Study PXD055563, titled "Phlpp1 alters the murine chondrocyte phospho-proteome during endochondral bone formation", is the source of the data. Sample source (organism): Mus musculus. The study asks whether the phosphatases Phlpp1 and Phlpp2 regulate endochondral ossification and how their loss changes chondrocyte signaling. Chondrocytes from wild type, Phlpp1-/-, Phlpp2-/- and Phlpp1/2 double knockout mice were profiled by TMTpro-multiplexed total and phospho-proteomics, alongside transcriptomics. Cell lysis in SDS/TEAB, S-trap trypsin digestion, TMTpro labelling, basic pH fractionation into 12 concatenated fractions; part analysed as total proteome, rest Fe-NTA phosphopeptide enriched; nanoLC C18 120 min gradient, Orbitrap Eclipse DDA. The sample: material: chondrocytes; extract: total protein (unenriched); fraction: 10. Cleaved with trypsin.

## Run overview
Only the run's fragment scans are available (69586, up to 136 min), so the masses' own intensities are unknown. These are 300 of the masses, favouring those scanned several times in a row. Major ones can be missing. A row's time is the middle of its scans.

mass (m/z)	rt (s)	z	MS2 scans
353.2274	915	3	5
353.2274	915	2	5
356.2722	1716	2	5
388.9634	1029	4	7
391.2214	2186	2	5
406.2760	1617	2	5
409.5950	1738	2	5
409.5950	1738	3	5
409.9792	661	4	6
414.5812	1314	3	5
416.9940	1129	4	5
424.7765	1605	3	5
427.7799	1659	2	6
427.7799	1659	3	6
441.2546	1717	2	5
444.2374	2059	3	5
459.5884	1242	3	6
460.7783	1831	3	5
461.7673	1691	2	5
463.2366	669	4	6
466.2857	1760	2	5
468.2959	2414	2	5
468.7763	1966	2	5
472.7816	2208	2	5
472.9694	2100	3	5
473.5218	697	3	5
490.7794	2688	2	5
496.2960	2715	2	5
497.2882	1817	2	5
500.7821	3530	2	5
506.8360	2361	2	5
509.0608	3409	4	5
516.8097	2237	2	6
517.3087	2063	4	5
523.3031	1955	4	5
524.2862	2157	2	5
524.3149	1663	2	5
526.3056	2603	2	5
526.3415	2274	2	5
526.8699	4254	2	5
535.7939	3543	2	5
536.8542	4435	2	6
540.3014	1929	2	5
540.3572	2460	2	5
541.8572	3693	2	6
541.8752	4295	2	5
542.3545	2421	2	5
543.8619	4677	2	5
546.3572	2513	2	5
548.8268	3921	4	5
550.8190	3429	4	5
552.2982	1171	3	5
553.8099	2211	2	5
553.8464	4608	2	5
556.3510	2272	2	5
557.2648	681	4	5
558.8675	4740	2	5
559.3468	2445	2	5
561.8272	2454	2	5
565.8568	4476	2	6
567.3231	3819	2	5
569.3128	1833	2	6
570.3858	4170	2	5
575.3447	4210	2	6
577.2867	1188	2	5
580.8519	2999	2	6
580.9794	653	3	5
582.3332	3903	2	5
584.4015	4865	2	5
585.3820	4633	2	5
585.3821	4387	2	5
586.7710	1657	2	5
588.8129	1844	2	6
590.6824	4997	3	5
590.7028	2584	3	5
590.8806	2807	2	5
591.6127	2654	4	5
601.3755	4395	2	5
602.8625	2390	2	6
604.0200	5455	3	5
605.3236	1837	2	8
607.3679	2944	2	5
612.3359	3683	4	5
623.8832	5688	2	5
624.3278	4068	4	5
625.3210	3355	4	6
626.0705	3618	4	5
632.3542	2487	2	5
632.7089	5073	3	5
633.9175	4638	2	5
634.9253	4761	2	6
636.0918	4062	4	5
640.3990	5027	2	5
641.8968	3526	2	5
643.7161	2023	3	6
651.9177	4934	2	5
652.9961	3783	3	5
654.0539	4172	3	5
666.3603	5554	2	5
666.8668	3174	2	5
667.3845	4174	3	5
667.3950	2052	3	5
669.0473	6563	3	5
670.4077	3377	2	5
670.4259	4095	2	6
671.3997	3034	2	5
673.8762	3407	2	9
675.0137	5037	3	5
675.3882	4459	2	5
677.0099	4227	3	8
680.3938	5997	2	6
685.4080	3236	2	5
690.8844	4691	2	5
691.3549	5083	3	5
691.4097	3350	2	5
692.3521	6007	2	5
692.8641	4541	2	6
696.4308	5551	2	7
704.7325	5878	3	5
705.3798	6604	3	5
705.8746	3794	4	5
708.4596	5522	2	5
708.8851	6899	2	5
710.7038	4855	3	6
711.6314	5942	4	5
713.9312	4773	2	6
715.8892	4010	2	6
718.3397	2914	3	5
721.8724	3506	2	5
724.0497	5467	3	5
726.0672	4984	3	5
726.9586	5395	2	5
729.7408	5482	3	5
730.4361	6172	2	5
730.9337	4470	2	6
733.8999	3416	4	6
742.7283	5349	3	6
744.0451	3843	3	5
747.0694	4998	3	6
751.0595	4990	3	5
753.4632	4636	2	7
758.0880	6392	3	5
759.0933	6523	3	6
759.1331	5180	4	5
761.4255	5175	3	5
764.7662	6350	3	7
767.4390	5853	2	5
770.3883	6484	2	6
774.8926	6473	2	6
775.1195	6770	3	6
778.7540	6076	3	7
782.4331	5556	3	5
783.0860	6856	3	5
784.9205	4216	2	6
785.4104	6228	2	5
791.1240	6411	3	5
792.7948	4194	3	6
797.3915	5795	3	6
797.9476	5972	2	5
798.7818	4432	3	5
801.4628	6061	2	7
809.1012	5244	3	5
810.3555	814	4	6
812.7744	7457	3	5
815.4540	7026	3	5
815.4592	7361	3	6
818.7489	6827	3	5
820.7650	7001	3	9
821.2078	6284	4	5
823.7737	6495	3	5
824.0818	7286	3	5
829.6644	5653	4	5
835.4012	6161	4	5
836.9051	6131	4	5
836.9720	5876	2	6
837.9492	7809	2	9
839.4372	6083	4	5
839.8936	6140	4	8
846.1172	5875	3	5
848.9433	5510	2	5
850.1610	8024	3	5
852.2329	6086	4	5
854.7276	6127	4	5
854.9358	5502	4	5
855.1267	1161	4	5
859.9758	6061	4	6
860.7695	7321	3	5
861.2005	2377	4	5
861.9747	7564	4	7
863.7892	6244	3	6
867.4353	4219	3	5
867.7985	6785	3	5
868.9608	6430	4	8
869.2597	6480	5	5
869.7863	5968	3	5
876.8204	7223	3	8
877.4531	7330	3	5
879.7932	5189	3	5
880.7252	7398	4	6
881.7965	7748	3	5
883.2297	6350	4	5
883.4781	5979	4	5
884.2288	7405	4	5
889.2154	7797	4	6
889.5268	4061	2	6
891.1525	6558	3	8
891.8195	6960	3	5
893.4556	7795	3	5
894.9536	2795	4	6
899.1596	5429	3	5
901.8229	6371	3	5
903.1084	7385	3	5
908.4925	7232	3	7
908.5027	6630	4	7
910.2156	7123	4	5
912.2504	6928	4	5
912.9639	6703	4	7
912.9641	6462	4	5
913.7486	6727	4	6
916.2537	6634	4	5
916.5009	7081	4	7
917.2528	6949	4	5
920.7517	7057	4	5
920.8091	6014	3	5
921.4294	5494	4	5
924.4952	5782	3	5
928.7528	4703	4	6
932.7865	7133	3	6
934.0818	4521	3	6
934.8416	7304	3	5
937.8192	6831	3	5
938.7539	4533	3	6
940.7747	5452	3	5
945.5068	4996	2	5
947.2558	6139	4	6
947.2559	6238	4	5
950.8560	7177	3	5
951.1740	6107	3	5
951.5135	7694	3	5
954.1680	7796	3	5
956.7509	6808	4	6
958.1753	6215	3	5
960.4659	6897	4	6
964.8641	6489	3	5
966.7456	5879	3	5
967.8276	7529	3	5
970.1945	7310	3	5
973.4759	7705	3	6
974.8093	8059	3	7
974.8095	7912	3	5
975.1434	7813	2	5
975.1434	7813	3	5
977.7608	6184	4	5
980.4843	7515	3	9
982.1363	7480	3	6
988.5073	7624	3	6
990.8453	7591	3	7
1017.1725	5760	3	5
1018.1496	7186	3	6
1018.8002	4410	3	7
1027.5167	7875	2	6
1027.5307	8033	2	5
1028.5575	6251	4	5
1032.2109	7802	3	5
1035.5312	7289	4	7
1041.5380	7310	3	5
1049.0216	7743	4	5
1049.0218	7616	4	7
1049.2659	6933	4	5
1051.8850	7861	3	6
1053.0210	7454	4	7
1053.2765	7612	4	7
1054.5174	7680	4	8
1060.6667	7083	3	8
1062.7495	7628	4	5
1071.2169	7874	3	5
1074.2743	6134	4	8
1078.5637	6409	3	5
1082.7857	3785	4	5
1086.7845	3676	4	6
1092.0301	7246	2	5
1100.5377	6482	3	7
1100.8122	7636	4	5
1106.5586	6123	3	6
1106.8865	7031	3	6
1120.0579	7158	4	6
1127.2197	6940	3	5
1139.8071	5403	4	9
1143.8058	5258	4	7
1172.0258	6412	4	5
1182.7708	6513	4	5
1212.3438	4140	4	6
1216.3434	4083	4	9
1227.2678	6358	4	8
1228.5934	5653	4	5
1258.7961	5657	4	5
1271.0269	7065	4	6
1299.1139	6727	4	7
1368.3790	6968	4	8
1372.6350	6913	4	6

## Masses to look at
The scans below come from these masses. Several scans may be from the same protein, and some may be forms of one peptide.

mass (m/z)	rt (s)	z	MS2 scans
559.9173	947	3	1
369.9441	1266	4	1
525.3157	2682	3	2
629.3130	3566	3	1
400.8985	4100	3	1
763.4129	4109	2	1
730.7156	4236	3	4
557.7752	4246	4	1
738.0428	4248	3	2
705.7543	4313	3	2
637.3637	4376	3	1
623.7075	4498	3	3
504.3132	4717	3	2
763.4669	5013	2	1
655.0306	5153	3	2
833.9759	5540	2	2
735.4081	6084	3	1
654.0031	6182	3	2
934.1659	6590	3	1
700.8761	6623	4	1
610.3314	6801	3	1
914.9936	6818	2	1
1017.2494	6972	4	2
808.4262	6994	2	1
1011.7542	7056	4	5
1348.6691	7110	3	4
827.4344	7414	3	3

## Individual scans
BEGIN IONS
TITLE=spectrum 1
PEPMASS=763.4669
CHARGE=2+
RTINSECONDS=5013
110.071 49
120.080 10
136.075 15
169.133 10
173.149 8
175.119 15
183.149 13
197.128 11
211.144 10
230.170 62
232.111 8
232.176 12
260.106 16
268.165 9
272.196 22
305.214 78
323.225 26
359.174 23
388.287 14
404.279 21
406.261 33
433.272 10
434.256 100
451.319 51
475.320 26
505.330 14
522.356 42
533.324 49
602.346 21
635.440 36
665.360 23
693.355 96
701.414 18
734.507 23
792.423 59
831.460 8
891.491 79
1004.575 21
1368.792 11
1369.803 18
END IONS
Call: (+304.21)-EVC(+57.02)VVLAK(+304.21) [0.99]
Protein: Charged multivesicular body protein 3 (Chmp3, Q9CQ10)
Fragment matches:
b1: 434.256
b3: 693.355
b5: 891.491
whole tag: 305.214
b4: 792.423
y1: 451.319
b2: 533.324
y2: 522.356
y3: 635.440
a1: 406.261
internal-VC(+57.02)V: 359.174
a3: 665.360
y4: 734.507
b6: 1004.575
internal-VC(+57.02): 260.106
a2: 505.330
internal-VC(+57.02)-28: 232.111

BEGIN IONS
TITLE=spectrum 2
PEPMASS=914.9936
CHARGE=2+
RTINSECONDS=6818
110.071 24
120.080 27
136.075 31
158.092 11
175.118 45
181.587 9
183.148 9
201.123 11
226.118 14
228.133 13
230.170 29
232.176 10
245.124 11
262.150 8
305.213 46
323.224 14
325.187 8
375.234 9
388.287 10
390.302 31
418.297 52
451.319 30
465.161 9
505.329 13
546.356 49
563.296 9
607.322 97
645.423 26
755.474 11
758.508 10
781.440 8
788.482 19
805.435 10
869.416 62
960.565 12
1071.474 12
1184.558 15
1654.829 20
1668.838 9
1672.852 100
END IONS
Call: (+304.21)-LQVISDFDMTLSR [0.99]
Protein: 7-methylguanosine phosphate-specific 5'-nucleotidase (Nt5c3b, Q3UFY7)
Fragment matches:
y5: 607.322
y7: 869.416
b1: 418.297
b2: 546.356
whole tag: 305.213
y1: 175.118
a1: 390.302
imm F: 120.080
b3: 645.423
y10: 1184.558
internal-QV: 228.133
b6: 960.565
y9: 1071.474
y1-17: 158.092
internal-IS: 201.123
y2-17: 245.124
b4: 758.508
internal-SDFD: 465.161
y3: 375.234
y2: 262.150

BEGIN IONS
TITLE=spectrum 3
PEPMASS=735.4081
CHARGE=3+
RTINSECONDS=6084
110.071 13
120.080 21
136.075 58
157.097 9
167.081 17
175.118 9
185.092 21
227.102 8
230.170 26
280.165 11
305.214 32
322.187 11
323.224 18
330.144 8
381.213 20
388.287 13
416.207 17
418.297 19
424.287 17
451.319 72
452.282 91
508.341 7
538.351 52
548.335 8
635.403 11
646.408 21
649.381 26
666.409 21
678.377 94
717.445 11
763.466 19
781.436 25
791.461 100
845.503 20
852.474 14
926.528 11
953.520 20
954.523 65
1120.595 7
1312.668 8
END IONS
Call: (+304.21)-FPEIYPSITADQSK(+304.21) [0.99]
Protein: Aryl hydrocarbon receptor nuclear translocator (Arnt, P53762)
Fragment matches:
b4: 791.461
b3: 678.377
b1: 452.282
y1: 451.319
b5: 954.523
imm Y: 136.075
y2: 538.351
whole tag: 305.214
y3-17: 649.381
y4: 781.436
y3: 666.409
internal-PS: 185.092
imm F: 120.080
y6: 953.520
a4: 763.466
internal-PS-18: 167.081
a1: 424.287
y5: 852.474
a5: 926.528
internal-PS-28: 157.097
internal-PE: 227.102
b7-18: 1120.595

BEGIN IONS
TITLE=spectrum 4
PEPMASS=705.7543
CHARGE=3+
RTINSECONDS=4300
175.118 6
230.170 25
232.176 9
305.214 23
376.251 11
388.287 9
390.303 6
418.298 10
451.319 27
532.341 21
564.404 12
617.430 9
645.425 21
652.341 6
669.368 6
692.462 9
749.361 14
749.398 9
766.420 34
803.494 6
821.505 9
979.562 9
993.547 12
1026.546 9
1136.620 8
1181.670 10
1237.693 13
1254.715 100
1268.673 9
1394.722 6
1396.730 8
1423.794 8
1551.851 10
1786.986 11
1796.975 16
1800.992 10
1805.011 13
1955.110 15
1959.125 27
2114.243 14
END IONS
Call: (+304.21)-AEEDK(+304.21)LEQIK(+304.21) [0.99]
Protein: Prolyl 4-hydroxylase subunit alpha-1 (P4ha1, Q60715)
Fragment matches:
y1: 451.319
whole tag: 305.214
b4: 749.361
y2: 564.404
b1: 376.251
b5: 1181.670
b8: 1551.851
y4: 821.505
y3: 692.462
b7: 1423.794
y4-18: 803.494
Likely also present: (+304.21)-INIPPPSVNR (2+, m/z 705.92): y1 175.118, b2 532.341, b3 645.425, y6 669.368, y7 766.420, y9 993.547

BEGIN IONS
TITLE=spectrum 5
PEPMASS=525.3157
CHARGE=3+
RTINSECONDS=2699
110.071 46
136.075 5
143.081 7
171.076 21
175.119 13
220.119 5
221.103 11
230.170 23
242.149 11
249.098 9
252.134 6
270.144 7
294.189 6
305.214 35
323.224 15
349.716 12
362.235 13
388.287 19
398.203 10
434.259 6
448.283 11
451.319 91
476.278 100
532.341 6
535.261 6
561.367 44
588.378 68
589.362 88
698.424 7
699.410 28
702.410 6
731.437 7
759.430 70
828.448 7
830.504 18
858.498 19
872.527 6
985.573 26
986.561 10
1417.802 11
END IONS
Call: (+304.21)-GNLP(+15.99)GVQHK(+304.21) [0.90]
Protein: Prolyl 4-hydroxylase subunit alpha-1 (P4ha1, Q60715)
Fragment matches:
b2: 476.278
y1: 451.319
b3: 589.362
b5: 759.430
y2: 588.378
imm H: 110.071
a3: 561.367
whole tag: 305.214
y3-17: 699.410
y6: 985.573
internal-P(+15.99)G: 171.076
b6: 858.498
a6: 830.504
b1: 362.235
a2: 448.283
internal-NLP(+15.99)G: 398.203
b7: 986.561
internal-P(+15.99)GV: 270.144
internal-P(+15.99)G-28: 143.081
a5: 731.437
y3-18: 698.424
internal-P(+15.99)GVQH: 535.261
b4: 702.410
y5: 872.527

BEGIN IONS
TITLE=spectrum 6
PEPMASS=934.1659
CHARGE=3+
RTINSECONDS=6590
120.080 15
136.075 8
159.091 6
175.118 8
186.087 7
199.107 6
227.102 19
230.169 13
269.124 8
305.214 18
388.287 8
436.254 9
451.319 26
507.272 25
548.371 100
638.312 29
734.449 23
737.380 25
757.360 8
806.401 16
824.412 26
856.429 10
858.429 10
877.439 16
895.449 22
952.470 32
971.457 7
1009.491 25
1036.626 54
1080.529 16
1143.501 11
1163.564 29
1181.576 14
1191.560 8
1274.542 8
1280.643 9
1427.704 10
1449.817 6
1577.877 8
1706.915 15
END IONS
Call: (+304.21)-MSDVSAGGATVFPEVGASVWPK(+304.21) [0.99]
Protein: Prolyl 4-hydroxylase subunit alpha-1 (P4ha1, Q60715)
Fragment matches:
y2: 548.371
b7: 952.470
b10-18: 1163.564
b3: 638.312
b5: 824.412
y1: 451.319
b8: 1009.491
b4: 737.380
y3: 734.449
b6: 895.449
internal-PE: 227.102
whole tag: 305.214
b6-18: 877.439
b5-18: 806.401
b9: 1080.529
imm F: 120.080
b10: 1181.576
b12: 1427.704
b11: 1280.643
b1: 436.254
internal-AGG: 186.087
imm W: 159.091
internal-PE-28: 199.107

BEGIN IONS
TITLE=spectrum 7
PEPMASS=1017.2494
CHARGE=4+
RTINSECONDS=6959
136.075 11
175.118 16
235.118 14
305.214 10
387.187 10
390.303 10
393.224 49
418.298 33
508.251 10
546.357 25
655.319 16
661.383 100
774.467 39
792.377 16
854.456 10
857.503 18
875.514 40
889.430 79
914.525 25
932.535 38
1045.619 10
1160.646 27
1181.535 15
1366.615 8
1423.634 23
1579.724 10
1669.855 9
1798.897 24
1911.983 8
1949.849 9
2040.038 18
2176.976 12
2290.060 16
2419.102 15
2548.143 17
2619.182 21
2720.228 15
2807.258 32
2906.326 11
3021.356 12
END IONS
Call: (+304.21)-IQDLTGLDVSTAEELQVANYGVGGQYEPHFDFAR + a sodium ion in place of a proton (+21.982 Da) (site open) [0.90]
Protein: Prolyl 4-hydroxylase subunit alpha-1 (P4ha1, Q60715)
Fragment matches:
b3: 661.383
y7: 889.430
y3: 393.224
b5: 875.514
b4: 774.467
b6: 932.535
b1: 418.298
y25: 2807.258
b8: 1160.646
b6-18: 914.525
b2: 546.357
b14: 1798.897
y12: 1423.634
y23: 2619.182
b16: 2040.038
b5-18: 857.503
y22: 2548.143
y1: 175.118
y5: 655.319
y6: 792.377
y24: 2720.228
y9: 1181.535
y21: 2419.102
internal-PH: 235.118
y27: 3021.356
imm Y: 136.075
y26: 2906.326
a1: 390.303
y14: 1579.724
internal-DLTG: 387.187
b7: 1045.619
y4: 508.251
whole tag: 305.214
b15: 1911.983
y11: 1366.615

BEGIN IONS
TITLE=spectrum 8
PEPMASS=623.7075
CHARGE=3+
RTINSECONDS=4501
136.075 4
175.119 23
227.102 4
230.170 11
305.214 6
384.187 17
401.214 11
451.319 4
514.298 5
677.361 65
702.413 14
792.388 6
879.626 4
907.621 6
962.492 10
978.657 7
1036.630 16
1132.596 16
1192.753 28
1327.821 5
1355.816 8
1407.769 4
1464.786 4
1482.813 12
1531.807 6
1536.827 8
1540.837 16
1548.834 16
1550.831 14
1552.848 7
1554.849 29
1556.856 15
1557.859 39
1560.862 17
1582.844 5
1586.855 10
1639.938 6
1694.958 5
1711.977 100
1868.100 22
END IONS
Call: (+304.21)-K(+304.21)GIAVDYLPER [0.99]
Protein: Prolyl 4-hydroxylase subunit alpha-1 (P4ha1, Q60715)
Fragment matches:
y5: 677.361
b6: 1192.753
y1: 175.119
y3-17: 384.187
y10: 1132.596
y3: 401.214
y8: 962.492
b7: 1355.816
b4: 978.657
whole tag: 305.214
y6: 792.388
b3: 907.621
a7: 1327.821
y4: 514.298
a3: 879.626
imm Y: 136.075

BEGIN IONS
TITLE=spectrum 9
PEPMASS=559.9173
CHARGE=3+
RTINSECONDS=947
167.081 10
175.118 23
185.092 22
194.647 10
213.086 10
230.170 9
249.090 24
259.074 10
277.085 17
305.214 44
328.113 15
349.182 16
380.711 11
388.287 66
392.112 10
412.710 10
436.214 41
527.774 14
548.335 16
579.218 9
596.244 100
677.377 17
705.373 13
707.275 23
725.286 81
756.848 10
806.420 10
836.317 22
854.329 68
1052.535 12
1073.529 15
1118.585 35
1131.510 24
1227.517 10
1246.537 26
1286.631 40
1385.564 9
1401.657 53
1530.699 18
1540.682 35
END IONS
Call: M(+15.99)EDK(+304.21)EEC(+57.02)SSSR [0.99]
Protein: Protein deacetylase HDAC6 (Hdac6, Q9Z2V5)
Fragment matches:
y5: 596.244
y6: 725.286
y7: 854.329
y9: 1401.657
whole tag: 305.214
y4: 436.214
y8: 1286.631
a2: 249.090
y1: 175.118
y6-18: 707.275
y7-18: 836.317
y10: 1530.699
internal-EDK(+304.21): 677.377
b2: 277.085
y3: 349.182
internal-DK(+304.21): 548.335
b3-64: 328.113
b2-64: 213.086
b4^2+: 412.710
internal-EDK(+304.21)E: 806.420
b3: 392.112
b2-18: 259.074
y10-18^2+: 756.848
y5-17: 579.218

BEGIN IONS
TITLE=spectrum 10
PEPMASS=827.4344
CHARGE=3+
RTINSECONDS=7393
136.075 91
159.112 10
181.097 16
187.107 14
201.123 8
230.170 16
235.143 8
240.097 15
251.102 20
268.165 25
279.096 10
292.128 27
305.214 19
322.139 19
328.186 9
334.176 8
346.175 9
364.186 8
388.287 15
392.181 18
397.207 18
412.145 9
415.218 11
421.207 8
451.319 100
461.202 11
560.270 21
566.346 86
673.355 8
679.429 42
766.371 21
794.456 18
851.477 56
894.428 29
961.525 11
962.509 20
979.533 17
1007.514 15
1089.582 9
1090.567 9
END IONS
Call: VSVLDYLSYAVYQQGDLDK(+304.21) [0.90]
Protein: Prolyl 4-hydroxylase subunit alpha-1 (P4ha1, Q60715)
Fragment matches:
y1: 451.319
imm Y: 136.075
y2: 566.346
y5: 851.477
y3: 679.429
internal-YQ: 292.128
b3-18: 268.165
internal-SY: 251.102
y6-17: 962.509
internal-SYA: 322.139
whole tag: 305.214
y4: 794.456
internal-LDY: 392.181
y6: 979.533
b2: 187.107
internal-SVLD: 415.218
y6-18: 961.525
internal-DY: 279.096
a2: 159.112
y7-18: 1089.582
internal-VLD: 328.186
internal-YLS-18: 346.175
y7-17: 1090.567
internal-LS: 201.123
internal-YLS: 364.186
internal-SYAV: 421.207
internal-YAV: 334.176

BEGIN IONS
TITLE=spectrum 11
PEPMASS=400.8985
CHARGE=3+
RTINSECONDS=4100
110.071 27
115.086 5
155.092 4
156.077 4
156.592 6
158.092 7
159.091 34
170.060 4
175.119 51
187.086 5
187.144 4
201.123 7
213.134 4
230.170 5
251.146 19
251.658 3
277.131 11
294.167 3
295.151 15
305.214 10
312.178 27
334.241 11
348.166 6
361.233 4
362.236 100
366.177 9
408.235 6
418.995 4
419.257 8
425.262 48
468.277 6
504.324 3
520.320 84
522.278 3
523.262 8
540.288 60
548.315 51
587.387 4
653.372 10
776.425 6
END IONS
Call: (+304.21)-GWIDLHR [0.99]
Protein: Core-binding factor subunit beta (Cbfb, Q08024)
Fragment matches:
b1: 362.236
a2: 520.320
y4: 540.288
y1: 175.119
b2: 548.315
y3: 425.262
imm W: 159.091
y2: 312.178
imm H: 110.071
y2-17: 295.151
a1: 334.241
y5: 653.372
whole tag: 305.214
internal-DLH: 366.177
y4-17: 523.262
y1-17: 158.092
y2^2+: 156.592
y3-17: 408.235
b4: 776.425
y3^2+: 213.134
y2-18: 294.167
y4-18: 522.278

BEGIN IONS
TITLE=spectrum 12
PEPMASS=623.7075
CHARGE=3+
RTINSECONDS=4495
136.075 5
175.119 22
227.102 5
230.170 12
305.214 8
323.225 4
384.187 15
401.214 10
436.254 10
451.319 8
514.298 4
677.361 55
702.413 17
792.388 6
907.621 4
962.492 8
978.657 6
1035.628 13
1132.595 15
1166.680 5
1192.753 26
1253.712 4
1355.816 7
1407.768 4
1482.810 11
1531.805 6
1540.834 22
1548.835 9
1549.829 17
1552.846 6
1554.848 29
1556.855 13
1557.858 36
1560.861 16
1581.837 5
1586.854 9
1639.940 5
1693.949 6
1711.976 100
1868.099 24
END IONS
Same precursor as scan 8 and at about the same time. The peaks in common include that scan's b7, y1, y3, y4, y5, y6, y8 and y10.
Call: (+304.21)-K(+304.21)GIAVDYLPER [0.99]
Protein: Prolyl 4-hydroxylase subunit alpha-1 (P4ha1, Q60715)
Fragment matches:
y5: 677.361
b6: 1192.753
y1: 175.119
y10: 1132.595
y3-17: 384.187
y3: 401.214
whole tag: 305.214
y8: 962.492
b7: 1355.816
y6: 792.388
b4: 978.657
imm Y: 136.075
b3: 907.621
y4: 514.298

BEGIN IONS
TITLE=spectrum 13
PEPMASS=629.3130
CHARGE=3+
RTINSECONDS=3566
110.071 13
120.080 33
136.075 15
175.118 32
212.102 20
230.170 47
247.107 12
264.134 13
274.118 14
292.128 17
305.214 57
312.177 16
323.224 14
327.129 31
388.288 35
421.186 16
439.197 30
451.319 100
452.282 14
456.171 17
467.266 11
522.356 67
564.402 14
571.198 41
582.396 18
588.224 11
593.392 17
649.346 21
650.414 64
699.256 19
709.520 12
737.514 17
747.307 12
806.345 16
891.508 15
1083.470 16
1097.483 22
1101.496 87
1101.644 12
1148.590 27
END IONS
Call: QYFPNDEDQVGAAK(+304.21) [0.90]
Protein: Prolyl 4-hydroxylase subunit alpha-1 (P4ha1, Q60715)
Fragment matches:
y1: 451.319
y2: 522.356
y4: 650.414
whole tag: 305.214
internal-PNDED: 571.198
imm F: 120.080
internal-PND: 327.129
b3: 439.197
internal-PNDEDQ: 699.256
y3: 593.392
internal-PNDE: 456.171
b2: 292.128
b3-18: 421.186
imm Y: 136.075
b2-18: 274.118
a2: 264.134
b6-18: 747.307

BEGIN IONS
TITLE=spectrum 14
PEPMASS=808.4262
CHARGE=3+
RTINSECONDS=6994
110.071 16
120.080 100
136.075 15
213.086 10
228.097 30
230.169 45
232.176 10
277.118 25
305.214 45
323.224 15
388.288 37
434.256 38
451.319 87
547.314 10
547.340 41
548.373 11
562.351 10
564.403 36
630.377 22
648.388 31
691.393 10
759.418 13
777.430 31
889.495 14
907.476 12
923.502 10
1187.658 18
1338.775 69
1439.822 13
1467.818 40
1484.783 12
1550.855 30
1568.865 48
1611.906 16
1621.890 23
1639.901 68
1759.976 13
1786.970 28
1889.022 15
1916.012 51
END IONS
Call: no peptide assigned

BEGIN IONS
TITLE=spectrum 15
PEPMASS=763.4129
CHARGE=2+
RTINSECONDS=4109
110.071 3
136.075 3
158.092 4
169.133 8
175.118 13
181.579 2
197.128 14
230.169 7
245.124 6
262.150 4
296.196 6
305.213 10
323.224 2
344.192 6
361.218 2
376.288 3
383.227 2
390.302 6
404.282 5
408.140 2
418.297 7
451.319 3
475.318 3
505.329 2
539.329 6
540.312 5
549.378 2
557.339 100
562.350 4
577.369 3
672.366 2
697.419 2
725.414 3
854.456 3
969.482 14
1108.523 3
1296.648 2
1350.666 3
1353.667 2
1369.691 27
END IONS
Call: (+304.21)-LSGYEDPVVSR [0.99]
Protein: Prolyl 4-hydroxylase subunit alpha-1 (P4ha1, Q60715)
Fragment matches:
y5: 557.339
b6: 969.482
internal-PV: 197.128
y1: 175.118
whole tag: 305.213
internal-PV-28: 169.133
b1: 418.297
y5-18: 539.329
a1: 390.302
y3-17: 344.192
internal-PVV: 296.196
y2-17: 245.124
y5-17: 540.312
b3: 562.350
y1-17: 158.092
y2: 262.150
b5: 854.456
imm Y: 136.075
y10: 1108.523
b4: 725.414
b2: 505.329
y6: 672.366
y3: 361.218
a4: 697.419
internal-YED: 408.140
internal-PVVS: 383.227

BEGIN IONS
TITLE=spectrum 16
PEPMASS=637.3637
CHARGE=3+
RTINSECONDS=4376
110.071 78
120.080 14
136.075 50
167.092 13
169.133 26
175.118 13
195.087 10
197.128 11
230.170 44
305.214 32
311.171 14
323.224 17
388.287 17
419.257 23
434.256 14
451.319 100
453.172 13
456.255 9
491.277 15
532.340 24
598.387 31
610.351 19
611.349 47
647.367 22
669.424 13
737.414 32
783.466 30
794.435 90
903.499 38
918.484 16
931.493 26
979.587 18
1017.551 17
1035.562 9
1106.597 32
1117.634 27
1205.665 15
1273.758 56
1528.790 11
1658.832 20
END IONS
Call: (+304.21)-EGFVGHPVNAFK(+304.21) [0.99]
Protein: Prolyl 4-hydroxylase subunit alpha-1 (P4ha1, Q60715)
Fragment matches:
y1: 451.319
b5: 794.435
imm H: 110.071
a6: 903.499
whole tag: 305.214
b4: 737.414
y2: 598.387
y4: 783.466
internal-PV-28: 169.133
b6: 931.493
a3: 610.351
y6: 979.587
b2: 491.277
imm F: 120.080
internal-PVN: 311.171
b1: 434.256
y3: 669.424
internal-GH-28: 167.092
internal-PV: 197.128
internal-GH: 195.087

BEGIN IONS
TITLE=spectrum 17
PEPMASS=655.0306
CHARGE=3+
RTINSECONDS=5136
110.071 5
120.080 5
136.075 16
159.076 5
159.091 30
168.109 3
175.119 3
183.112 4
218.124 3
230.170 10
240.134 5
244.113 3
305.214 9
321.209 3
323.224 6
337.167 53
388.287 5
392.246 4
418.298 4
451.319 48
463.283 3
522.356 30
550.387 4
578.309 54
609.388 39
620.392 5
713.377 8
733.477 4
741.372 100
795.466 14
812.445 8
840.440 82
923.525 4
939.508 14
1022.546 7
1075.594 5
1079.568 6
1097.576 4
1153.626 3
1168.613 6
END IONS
Call: (+304.21)-SADYVVTGAWSAK(+304.21) [0.99]
Protein: Phosphoserine aminotransferase (Psat1, Q99K85)
Fragment matches:
b4: 741.372
b5: 840.440
b3: 578.309
y1: 451.319
y3: 609.388
imm W: 159.091
y2: 522.356
imm Y: 136.075
y4: 795.466
b6: 939.508
whole tag: 305.214
a5: 812.445
a4: 713.377
b7-18: 1022.546
b9: 1168.613
b8-18: 1079.568
internal-TG: 159.076
b1: 392.246
b8: 1097.576
y6: 923.525
b2: 463.283

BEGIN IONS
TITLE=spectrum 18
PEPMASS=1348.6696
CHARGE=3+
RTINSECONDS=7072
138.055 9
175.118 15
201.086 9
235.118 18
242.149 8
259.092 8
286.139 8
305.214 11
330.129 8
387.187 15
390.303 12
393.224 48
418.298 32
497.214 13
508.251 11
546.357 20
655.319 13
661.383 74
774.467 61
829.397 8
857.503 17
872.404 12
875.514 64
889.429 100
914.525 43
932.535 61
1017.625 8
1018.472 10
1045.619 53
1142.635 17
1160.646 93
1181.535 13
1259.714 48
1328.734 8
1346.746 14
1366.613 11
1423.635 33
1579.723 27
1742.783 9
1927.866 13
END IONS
Against scan 7, the neutral mass is about 21.98 Da lighter. The peaks in common include that scan's y3, y4, y5, y7, y9, y11, y12 and y14.
Call: (+304.21)-IQDLTGLDVSTAEELQVANYGVGGQYEPHFDFAR [0.99]
Protein: Prolyl 4-hydroxylase subunit alpha-1 (P4ha1, Q60715)
Fragment matches:
y7: 889.429
b8: 1160.646
b3: 661.383
b5: 875.514
b6: 932.535
b4: 774.467
b7: 1045.619
y3: 393.224
b9: 1259.714
b6-18: 914.525
y12: 1423.635
b1: 418.298
y14: 1579.723
b2: 546.357
internal-PH: 235.118
b8-18: 1142.635
b5-18: 857.503
internal-DLTG: 387.187
y1: 175.118
b10: 1346.746
y5: 655.319
y17: 1927.866
internal-PHFD: 497.214
y9: 1181.535
a1: 390.303
y7-17: 872.404
y4: 508.251
whole tag: 305.214
y11: 1366.613
y8: 1018.472
internal-AE: 201.086
y15: 1742.783
internal-GLD: 286.139
internal-EE: 259.092
a7: 1017.625
internal-AEE: 330.129
b10-18: 1328.734
internal-LQ: 242.149

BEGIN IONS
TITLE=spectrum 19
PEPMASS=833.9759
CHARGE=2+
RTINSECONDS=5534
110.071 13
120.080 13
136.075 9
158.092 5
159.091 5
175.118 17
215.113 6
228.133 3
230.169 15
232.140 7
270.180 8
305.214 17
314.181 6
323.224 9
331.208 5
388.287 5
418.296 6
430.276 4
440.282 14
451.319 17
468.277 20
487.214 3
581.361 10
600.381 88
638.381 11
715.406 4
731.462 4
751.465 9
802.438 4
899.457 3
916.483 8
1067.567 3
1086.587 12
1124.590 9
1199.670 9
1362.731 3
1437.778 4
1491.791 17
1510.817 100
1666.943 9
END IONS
Call: (+304.21)-YLGINSDGLVVGR [0.99]
Protein: Protein FRG1 (Frg1, P97376)
Fragment matches:
y6: 600.381
b1: 468.277
whole tag: 305.214
y1: 175.118
a1: 440.282
y11: 1086.587
b3: 638.381
b2: 581.361
imm Y: 136.075
b8: 1124.590
y12: 1199.670
b4: 751.465
precursor: 1666.943
internal-GLV: 270.180
y9: 916.483
y2: 232.140
y3-17: 314.181
y2-17: 215.113
y3: 331.208
y1-17: 158.092
y7: 715.406
y4: 430.276
y8: 802.438
internal-IN: 228.133
y9-17: 899.457
b7: 1067.567

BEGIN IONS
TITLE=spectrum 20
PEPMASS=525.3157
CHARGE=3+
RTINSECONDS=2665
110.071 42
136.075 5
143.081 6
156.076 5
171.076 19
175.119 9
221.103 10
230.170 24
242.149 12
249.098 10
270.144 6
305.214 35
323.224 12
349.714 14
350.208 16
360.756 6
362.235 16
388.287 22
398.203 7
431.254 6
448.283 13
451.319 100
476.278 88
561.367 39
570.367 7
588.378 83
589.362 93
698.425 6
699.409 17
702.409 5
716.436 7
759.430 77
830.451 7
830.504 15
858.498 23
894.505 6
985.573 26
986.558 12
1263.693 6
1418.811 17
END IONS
The same precursor as scan 5. Shared peaks include scan 5's b3, b4, b5, b6, b7, y1, y2 and y6.
Call: (+304.21)-GNLP(+15.99)GVQHK(+304.21) [0.90]
Protein: Prolyl 4-hydroxylase subunit alpha-1 (P4ha1, Q60715)
Fragment matches:
y1: 451.319
b3: 589.362
b2: 476.278
y2: 588.378
b5: 759.430
imm H: 110.071
a3: 561.367
whole tag: 305.214
y6: 985.573
b6: 858.498
internal-P(+15.99)G: 171.076
y3-17: 699.409
y3-17^2+: 350.208
b1: 362.235
a6: 830.504
a2: 448.283
b7: 986.558
internal-NLP(+15.99)G: 398.203
y2-18: 570.367
y3: 716.436
y3-18: 698.425
internal-P(+15.99)GV: 270.144
internal-P(+15.99)G-28: 143.081
b4: 702.409

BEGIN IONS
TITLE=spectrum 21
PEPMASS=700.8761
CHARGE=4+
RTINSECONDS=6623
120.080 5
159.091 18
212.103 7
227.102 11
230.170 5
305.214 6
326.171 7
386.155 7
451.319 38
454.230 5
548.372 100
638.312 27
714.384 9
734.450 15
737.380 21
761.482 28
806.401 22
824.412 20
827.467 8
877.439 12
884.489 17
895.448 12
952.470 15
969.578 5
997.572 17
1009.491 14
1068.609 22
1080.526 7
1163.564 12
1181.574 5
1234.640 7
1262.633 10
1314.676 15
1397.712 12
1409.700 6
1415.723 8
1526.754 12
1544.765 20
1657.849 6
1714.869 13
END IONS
Same neutral mass as scan 6, in a different charge state. Recurring here: that scan's b6, b7, b8, b9, b10, y1, y2 and y3.
Call: (+304.21)-MSDVSAGGATVFPEVGASVWPK(+304.21) [0.99]
Protein: Prolyl 4-hydroxylase subunit alpha-1 (P4ha1, Q60715)
Fragment matches:
y2: 548.372
y1: 451.319
b3: 638.312
b5-18: 806.401
b4: 737.380
b5: 824.412
imm W: 159.091
y3: 734.450
b7: 952.470
b8: 1009.491
b6-18: 877.439
b10-18: 1163.564
b6: 895.448
internal-PE: 227.102
b11-18: 1262.633
b9: 1080.526
internal-PEV: 326.171
whole tag: 305.214
b12-18: 1409.700
b10: 1181.574
imm F: 120.080
internal-PEVGA: 454.230

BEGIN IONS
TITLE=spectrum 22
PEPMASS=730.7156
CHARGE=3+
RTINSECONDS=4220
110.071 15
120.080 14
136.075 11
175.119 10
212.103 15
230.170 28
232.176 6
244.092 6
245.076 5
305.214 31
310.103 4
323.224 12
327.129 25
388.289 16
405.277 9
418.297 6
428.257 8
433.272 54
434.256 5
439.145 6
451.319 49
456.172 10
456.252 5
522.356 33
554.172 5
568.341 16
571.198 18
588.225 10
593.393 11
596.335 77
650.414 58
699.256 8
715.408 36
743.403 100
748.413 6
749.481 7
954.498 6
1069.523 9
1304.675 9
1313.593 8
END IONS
Compared with scan 13, the neutral mass is about 304.21 Da heavier. Recurring here: scan 13's y1, y2, y3 and y4. Shifted by that mass: that scan's b2 to 596.335, b3 to 743.403.
Call: (+304.21)-QYFPNDEDQVGAAK(+304.21) [0.99]
Protein: Prolyl 4-hydroxylase subunit alpha-1 (P4ha1, Q60715)
Fragment matches:
b3: 743.403
b2: 596.335
y4: 650.414
b1: 433.272
y1: 451.319
a3: 715.408
y2: 522.356
whole tag: 305.214
internal-PND: 327.129
internal-PNDED: 571.198
a2: 568.341
internal-PN: 212.103
imm F: 120.080
y3: 593.393
imm Y: 136.075
internal-PNDE: 456.172
b6: 1069.523
a1: 405.277
internal-PNDEDQ: 699.256
b8: 1313.593
y5: 749.481
internal-DQ: 244.092
b5: 954.498
internal-DE: 245.076

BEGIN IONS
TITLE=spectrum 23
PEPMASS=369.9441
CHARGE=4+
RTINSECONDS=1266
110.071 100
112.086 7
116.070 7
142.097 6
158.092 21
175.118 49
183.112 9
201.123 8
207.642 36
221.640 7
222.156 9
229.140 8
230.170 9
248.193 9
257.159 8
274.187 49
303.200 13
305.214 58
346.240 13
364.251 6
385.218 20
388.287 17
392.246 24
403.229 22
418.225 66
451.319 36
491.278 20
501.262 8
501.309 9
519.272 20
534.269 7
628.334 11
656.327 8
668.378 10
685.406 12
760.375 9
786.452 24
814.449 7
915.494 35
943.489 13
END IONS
Call: (+304.21)-SHREEMEVR [0.99]
Protein: a variant or close relative of Core-binding factor subunit beta (Cbfb, Q08024)
Fragment matches:
imm H: 110.071
whole tag: 305.214
y2: 274.187
y1: 175.118
a5: 915.494
b1: 392.246
a4: 786.452
y3: 403.229
y1-17: 158.092
y3-18: 385.218
b5: 943.489
b3: 685.406
b3-17: 668.378
a2: 501.309
y2-17: 257.159
b3^3+: 229.140
imm R-17: 112.086
y4: 534.269
b4: 814.449
a1: 364.251

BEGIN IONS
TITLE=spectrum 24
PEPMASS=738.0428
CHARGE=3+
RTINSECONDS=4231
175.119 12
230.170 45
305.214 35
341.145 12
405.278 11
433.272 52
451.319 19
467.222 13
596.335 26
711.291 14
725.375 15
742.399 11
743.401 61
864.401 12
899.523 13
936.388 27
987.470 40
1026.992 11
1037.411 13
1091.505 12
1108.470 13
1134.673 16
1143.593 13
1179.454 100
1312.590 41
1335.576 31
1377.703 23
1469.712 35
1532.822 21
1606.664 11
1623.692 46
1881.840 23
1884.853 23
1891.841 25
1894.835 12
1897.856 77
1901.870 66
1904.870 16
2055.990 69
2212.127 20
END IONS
Call: (+304.21)-QYFPNDEDQVGAAK(+304.21) plus a sodium ion in place of a proton (+21.982 Da), site not determined [0.40]
Protein: Prolyl 4-hydroxylase subunit alpha-1 (P4ha1, Q60715), if the peptide is right
Fragment matches:
b3: 743.401
b1: 433.272
whole tag: 305.214
y11: 1469.712
b8: 1335.576
b2: 596.335
y1: 451.319
b6: 1091.505
a1: 405.278

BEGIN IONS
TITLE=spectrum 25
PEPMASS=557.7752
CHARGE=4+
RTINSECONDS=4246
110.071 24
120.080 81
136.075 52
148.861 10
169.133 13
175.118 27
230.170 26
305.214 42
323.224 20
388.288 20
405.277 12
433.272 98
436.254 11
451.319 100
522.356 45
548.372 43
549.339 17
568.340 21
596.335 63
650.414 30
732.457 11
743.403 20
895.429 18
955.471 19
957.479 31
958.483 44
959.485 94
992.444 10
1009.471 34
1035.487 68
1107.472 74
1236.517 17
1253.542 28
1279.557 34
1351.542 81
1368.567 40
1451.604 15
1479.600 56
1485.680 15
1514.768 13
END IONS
Compared with scan 22, the neutral mass is about 37.95 Da heavier. Shared peaks include scan 22's b1, b2, b3, y1, y2 and y4. Shifted by that mass: scan 22's b6 to 1107.472, b8 to 1351.542.
Call: (+304.21)-QYFPNDEDQVGAAK(+304.21), carrying a calcium ion in place of two protons (+37.947 Da) at an undetermined site [0.90]
Protein: Prolyl 4-hydroxylase subunit alpha-1 (P4ha1, Q60715)
Fragment matches:
y1: 451.319
b1: 433.272
imm F: 120.080
b8: 1351.542
b6: 1107.472
b2: 596.335
b9: 1479.600
imm Y: 136.075
y2: 522.356
whole tag: 305.214
y4: 650.414
a2: 568.340
b3: 743.403
b7: 1236.517
y11: 1485.680
a9: 1451.604
a1: 405.277
y5-17: 732.457

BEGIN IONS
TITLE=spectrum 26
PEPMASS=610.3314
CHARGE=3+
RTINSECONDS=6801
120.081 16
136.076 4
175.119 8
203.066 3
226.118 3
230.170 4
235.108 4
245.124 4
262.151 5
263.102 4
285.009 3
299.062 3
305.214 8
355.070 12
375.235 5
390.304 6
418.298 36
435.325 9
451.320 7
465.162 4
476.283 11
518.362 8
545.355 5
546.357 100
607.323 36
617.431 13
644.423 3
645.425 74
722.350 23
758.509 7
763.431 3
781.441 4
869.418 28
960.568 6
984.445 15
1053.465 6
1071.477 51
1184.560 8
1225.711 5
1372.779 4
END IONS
Same neutral mass as scan 2, at another charge and at about the same time. Recurring here: that scan's b6, y1, y2, y3, y5, y7, y9 and y10.
Call: (+304.21)-LQVISDFDMTLSR [0.99]
Protein: 7-methylguanosine phosphate-specific 5'-nucleotidase (Nt5c3b, Q3UFY7)
Fragment matches:
b2: 546.357
b3: 645.425
y9: 1071.477
b1: 418.298
y5: 607.323
y7: 869.418
y6: 722.350
imm F: 120.081
y8: 984.445
a3: 617.431
y4: 476.283
y1: 175.119
whole tag: 305.214
y10: 1184.560
a2: 518.362
b4: 758.509
y9-18: 1053.465
b6: 960.568
a1: 390.304
y2: 262.151
y3: 375.235
internal-SDFD: 465.162
internal-DF-28: 235.108
internal-DF: 263.102
y2-17: 245.124
internal-SD: 203.066

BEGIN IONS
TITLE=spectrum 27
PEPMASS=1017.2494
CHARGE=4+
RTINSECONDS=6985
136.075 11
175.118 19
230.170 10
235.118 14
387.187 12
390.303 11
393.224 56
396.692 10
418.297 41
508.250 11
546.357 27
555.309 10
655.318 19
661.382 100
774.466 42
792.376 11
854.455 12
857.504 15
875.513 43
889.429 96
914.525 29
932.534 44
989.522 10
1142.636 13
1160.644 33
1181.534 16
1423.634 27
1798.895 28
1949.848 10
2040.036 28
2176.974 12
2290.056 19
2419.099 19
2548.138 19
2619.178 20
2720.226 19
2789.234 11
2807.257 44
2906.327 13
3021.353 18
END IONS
Call: no confident match

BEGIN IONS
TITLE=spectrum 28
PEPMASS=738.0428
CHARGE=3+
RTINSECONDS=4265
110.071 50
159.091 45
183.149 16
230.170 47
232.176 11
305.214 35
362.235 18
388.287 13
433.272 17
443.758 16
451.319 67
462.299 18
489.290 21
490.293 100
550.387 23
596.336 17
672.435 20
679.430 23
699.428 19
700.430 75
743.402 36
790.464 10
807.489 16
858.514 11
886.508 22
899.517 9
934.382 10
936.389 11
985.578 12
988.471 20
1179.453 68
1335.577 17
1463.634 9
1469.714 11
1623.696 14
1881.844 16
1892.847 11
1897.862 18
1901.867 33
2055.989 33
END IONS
Call: (+304.21)-QYFPNDEDQVGAAK(+304.21), carrying a sodium ion in place of a proton (+21.982 Da) at an undetermined site [0.40]
Protein: Prolyl 4-hydroxylase subunit alpha-1 (P4ha1, Q60715), if the peptide is right
Fragment matches:
y1: 451.319
b3: 743.402
whole tag: 305.214
b1: 433.272
b2: 596.336
b8: 1335.577
y11: 1469.714
b9: 1463.634

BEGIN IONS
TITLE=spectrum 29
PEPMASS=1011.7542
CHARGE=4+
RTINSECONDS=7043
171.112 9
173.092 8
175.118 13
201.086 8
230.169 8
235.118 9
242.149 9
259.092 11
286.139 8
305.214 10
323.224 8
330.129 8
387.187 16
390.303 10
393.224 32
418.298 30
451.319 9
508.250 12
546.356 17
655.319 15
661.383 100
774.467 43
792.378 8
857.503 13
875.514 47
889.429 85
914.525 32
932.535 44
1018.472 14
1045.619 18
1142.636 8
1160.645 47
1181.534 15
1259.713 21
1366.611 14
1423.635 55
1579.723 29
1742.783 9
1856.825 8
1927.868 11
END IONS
The same neutral mass as scan 18, at another charge and at about the same time. Recurring here: scan 18's y7, y8, y9, y11, y12, y14, y15 and y17.
Call: (+304.21)-IQDLTGLDVSTAEELQVANYGVGGQYEPHFDFAR [0.99]
Protein: Prolyl 4-hydroxylase subunit alpha-1 (P4ha1, Q60715)
Fragment matches:
b3: 661.383
y7: 889.429
y12: 1423.635
b5: 875.514
b8: 1160.645
b6: 932.535
b4: 774.467
b6-18: 914.525
y3: 393.224
b1: 418.298
y14: 1579.723
b9: 1259.713
b7: 1045.619
b2: 546.356
internal-DLTG: 387.187
y9: 1181.534
y5: 655.319
y11: 1366.611
y8: 1018.472
y1: 175.118
b5-18: 857.503
y4: 508.250
internal-EE: 259.092
y17: 1927.868
whole tag: 305.214
a1: 390.303
y15: 1742.783
internal-PH: 235.118
internal-LQ: 242.149
internal-GL: 171.112
internal-GLD: 286.139
y16: 1856.825
internal-AEE: 330.129
internal-TA: 173.092
internal-AE: 201.086
b8-18: 1142.636
y6: 792.378

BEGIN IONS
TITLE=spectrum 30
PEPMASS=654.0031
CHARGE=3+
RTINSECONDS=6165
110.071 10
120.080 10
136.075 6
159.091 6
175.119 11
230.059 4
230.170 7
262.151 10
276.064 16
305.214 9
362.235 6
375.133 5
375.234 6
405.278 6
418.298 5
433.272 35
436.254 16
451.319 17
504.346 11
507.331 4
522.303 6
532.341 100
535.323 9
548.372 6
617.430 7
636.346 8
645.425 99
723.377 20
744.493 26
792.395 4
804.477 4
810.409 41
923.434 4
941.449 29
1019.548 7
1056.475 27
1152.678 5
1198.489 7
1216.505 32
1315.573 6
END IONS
Call: (+304.21)-GAVLVC(+57.02)DMSSNFLSR [0.99]
Protein: Phosphoserine aminotransferase (Psat1, Q99K85)
Fragment matches:
b3: 532.341
b4: 645.425
y7: 810.409
b2: 433.272
y10: 1216.505
y8: 941.449
y9: 1056.475
b5: 744.493
y6: 723.377
internal-C(+57.02)D: 276.064
y1: 175.119
a3: 504.346
y2: 262.151
imm F: 120.080
whole tag: 305.214
y5: 636.346
b7: 1019.548
y10-18: 1198.489
a4: 617.430
b1: 362.235
y3: 375.234
a2: 405.278
y11: 1315.573
y4: 522.303
internal-VC(+57.02)D: 375.133
y8-18: 923.434
y7-18: 792.395

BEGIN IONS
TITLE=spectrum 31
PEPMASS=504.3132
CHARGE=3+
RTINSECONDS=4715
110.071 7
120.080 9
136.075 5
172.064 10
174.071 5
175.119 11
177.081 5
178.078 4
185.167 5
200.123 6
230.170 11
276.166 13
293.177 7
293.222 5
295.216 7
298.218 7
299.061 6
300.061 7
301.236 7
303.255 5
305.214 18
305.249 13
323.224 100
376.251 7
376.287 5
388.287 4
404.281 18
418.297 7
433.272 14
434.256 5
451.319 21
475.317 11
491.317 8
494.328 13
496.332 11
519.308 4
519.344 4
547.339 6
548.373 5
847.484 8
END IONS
Call: unassigned

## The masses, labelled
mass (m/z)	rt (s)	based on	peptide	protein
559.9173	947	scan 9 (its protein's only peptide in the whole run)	M(+15.99)EDK(+304.21)EEC(+57.02)SSSR	Hdac6 (rests on one peptide)
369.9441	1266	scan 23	(+304.21)-SHREEMEVR	a variant or close relative of Cbfb
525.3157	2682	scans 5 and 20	(+304.21)-GNLP(+15.99)GVQHK(+304.21)	P4ha1
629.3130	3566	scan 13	QYFPNDEDQVGAAK(+304.21)	P4ha1
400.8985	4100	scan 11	(+304.21)-GWIDLHR	Cbfb
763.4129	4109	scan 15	(+304.21)-LSGYEDPVVSR	P4ha1
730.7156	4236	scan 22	(+304.21)-QYFPNDEDQVGAAK(+304.21)	P4ha1
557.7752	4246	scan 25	(+304.21)-QYFPNDEDQVGAAK(+304.21) and a calcium ion in place of two protons (+37.947 Da), position not fixed by the fragments	P4ha1
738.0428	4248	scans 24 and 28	(+304.21)-QYFPNDEDQVGAAK(+304.21) with a sodium ion in place of a proton (+21.982 Da) (unlocalised) (only a guess)	P4ha1, if the peptide is right
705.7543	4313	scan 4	(+304.21)-AEEDK(+304.21)LEQIK(+304.21)	P4ha1
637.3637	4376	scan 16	(+304.21)-EGFVGHPVNAFK(+304.21)	P4ha1
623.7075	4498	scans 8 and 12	(+304.21)-K(+304.21)GIAVDYLPER	P4ha1
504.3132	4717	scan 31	unlabelled	-
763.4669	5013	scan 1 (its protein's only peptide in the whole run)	(+304.21)-EVC(+57.02)VVLAK(+304.21)	Chmp3 (rests on one peptide)
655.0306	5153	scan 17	(+304.21)-SADYVVTGAWSAK(+304.21)	Psat1
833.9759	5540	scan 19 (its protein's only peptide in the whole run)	(+304.21)-YLGINSDGLVVGR	Frg1 (rests on one peptide)
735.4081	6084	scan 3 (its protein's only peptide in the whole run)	(+304.21)-FPEIYPSITADQSK(+304.21)	Arnt (rests on one peptide)
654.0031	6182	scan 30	(+304.21)-GAVLVC(+57.02)DMSSNFLSR	Psat1
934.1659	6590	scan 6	(+304.21)-MSDVSAGGATVFPEVGASVWPK(+304.21)	P4ha1
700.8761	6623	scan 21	(+304.21)-MSDVSAGGATVFPEVGASVWPK(+304.21)	P4ha1
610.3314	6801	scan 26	(+304.21)-LQVISDFDMTLSR	Nt5c3b
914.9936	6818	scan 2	(+304.21)-LQVISDFDMTLSR	Nt5c3b
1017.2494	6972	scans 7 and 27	(+304.21)-IQDLTGLDVSTAEELQVANYGVGGQYEPHFDFAR, carrying a sodium ion in place of a proton (+21.982 Da) at an undetermined site	P4ha1
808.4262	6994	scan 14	unlabelled	-
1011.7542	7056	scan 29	(+304.21)-IQDLTGLDVSTAEELQVANYGVGGQYEPHFDFAR	P4ha1
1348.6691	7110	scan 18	(+304.21)-IQDLTGLDVSTAEELQVANYGVGGQYEPHFDFAR	P4ha1
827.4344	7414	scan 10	VSVLDYLSYAVYQQGDLDK(+304.21)	P4ha1

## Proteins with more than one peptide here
- Scans 4, 5, 6, 7, 8, 10, 12, 13, 15, 16, 18, 20, 21, 22, 25 and 29: 9 peptides of Prolyl 4-hydroxylase subunit alpha-1 (P4ha1, Q60715). These scans cover residues 48-57, 75-86, 119-132, 151-159, 205-223, 276-286, 386-396, 401-434 and 457-478 of its 534 residues. Scans 24 and 28 may belong here too.
- Scans 11 and 23: 2 peptides of Core-binding factor subunit beta (Cbfb, Q08024) or of its close relatives.
- Scans 17 and 30: 2 peptides of Phosphoserine aminotransferase (Psat1, Q99K85). These scans cover residues 98-110 and 170-184 of its 370 residues.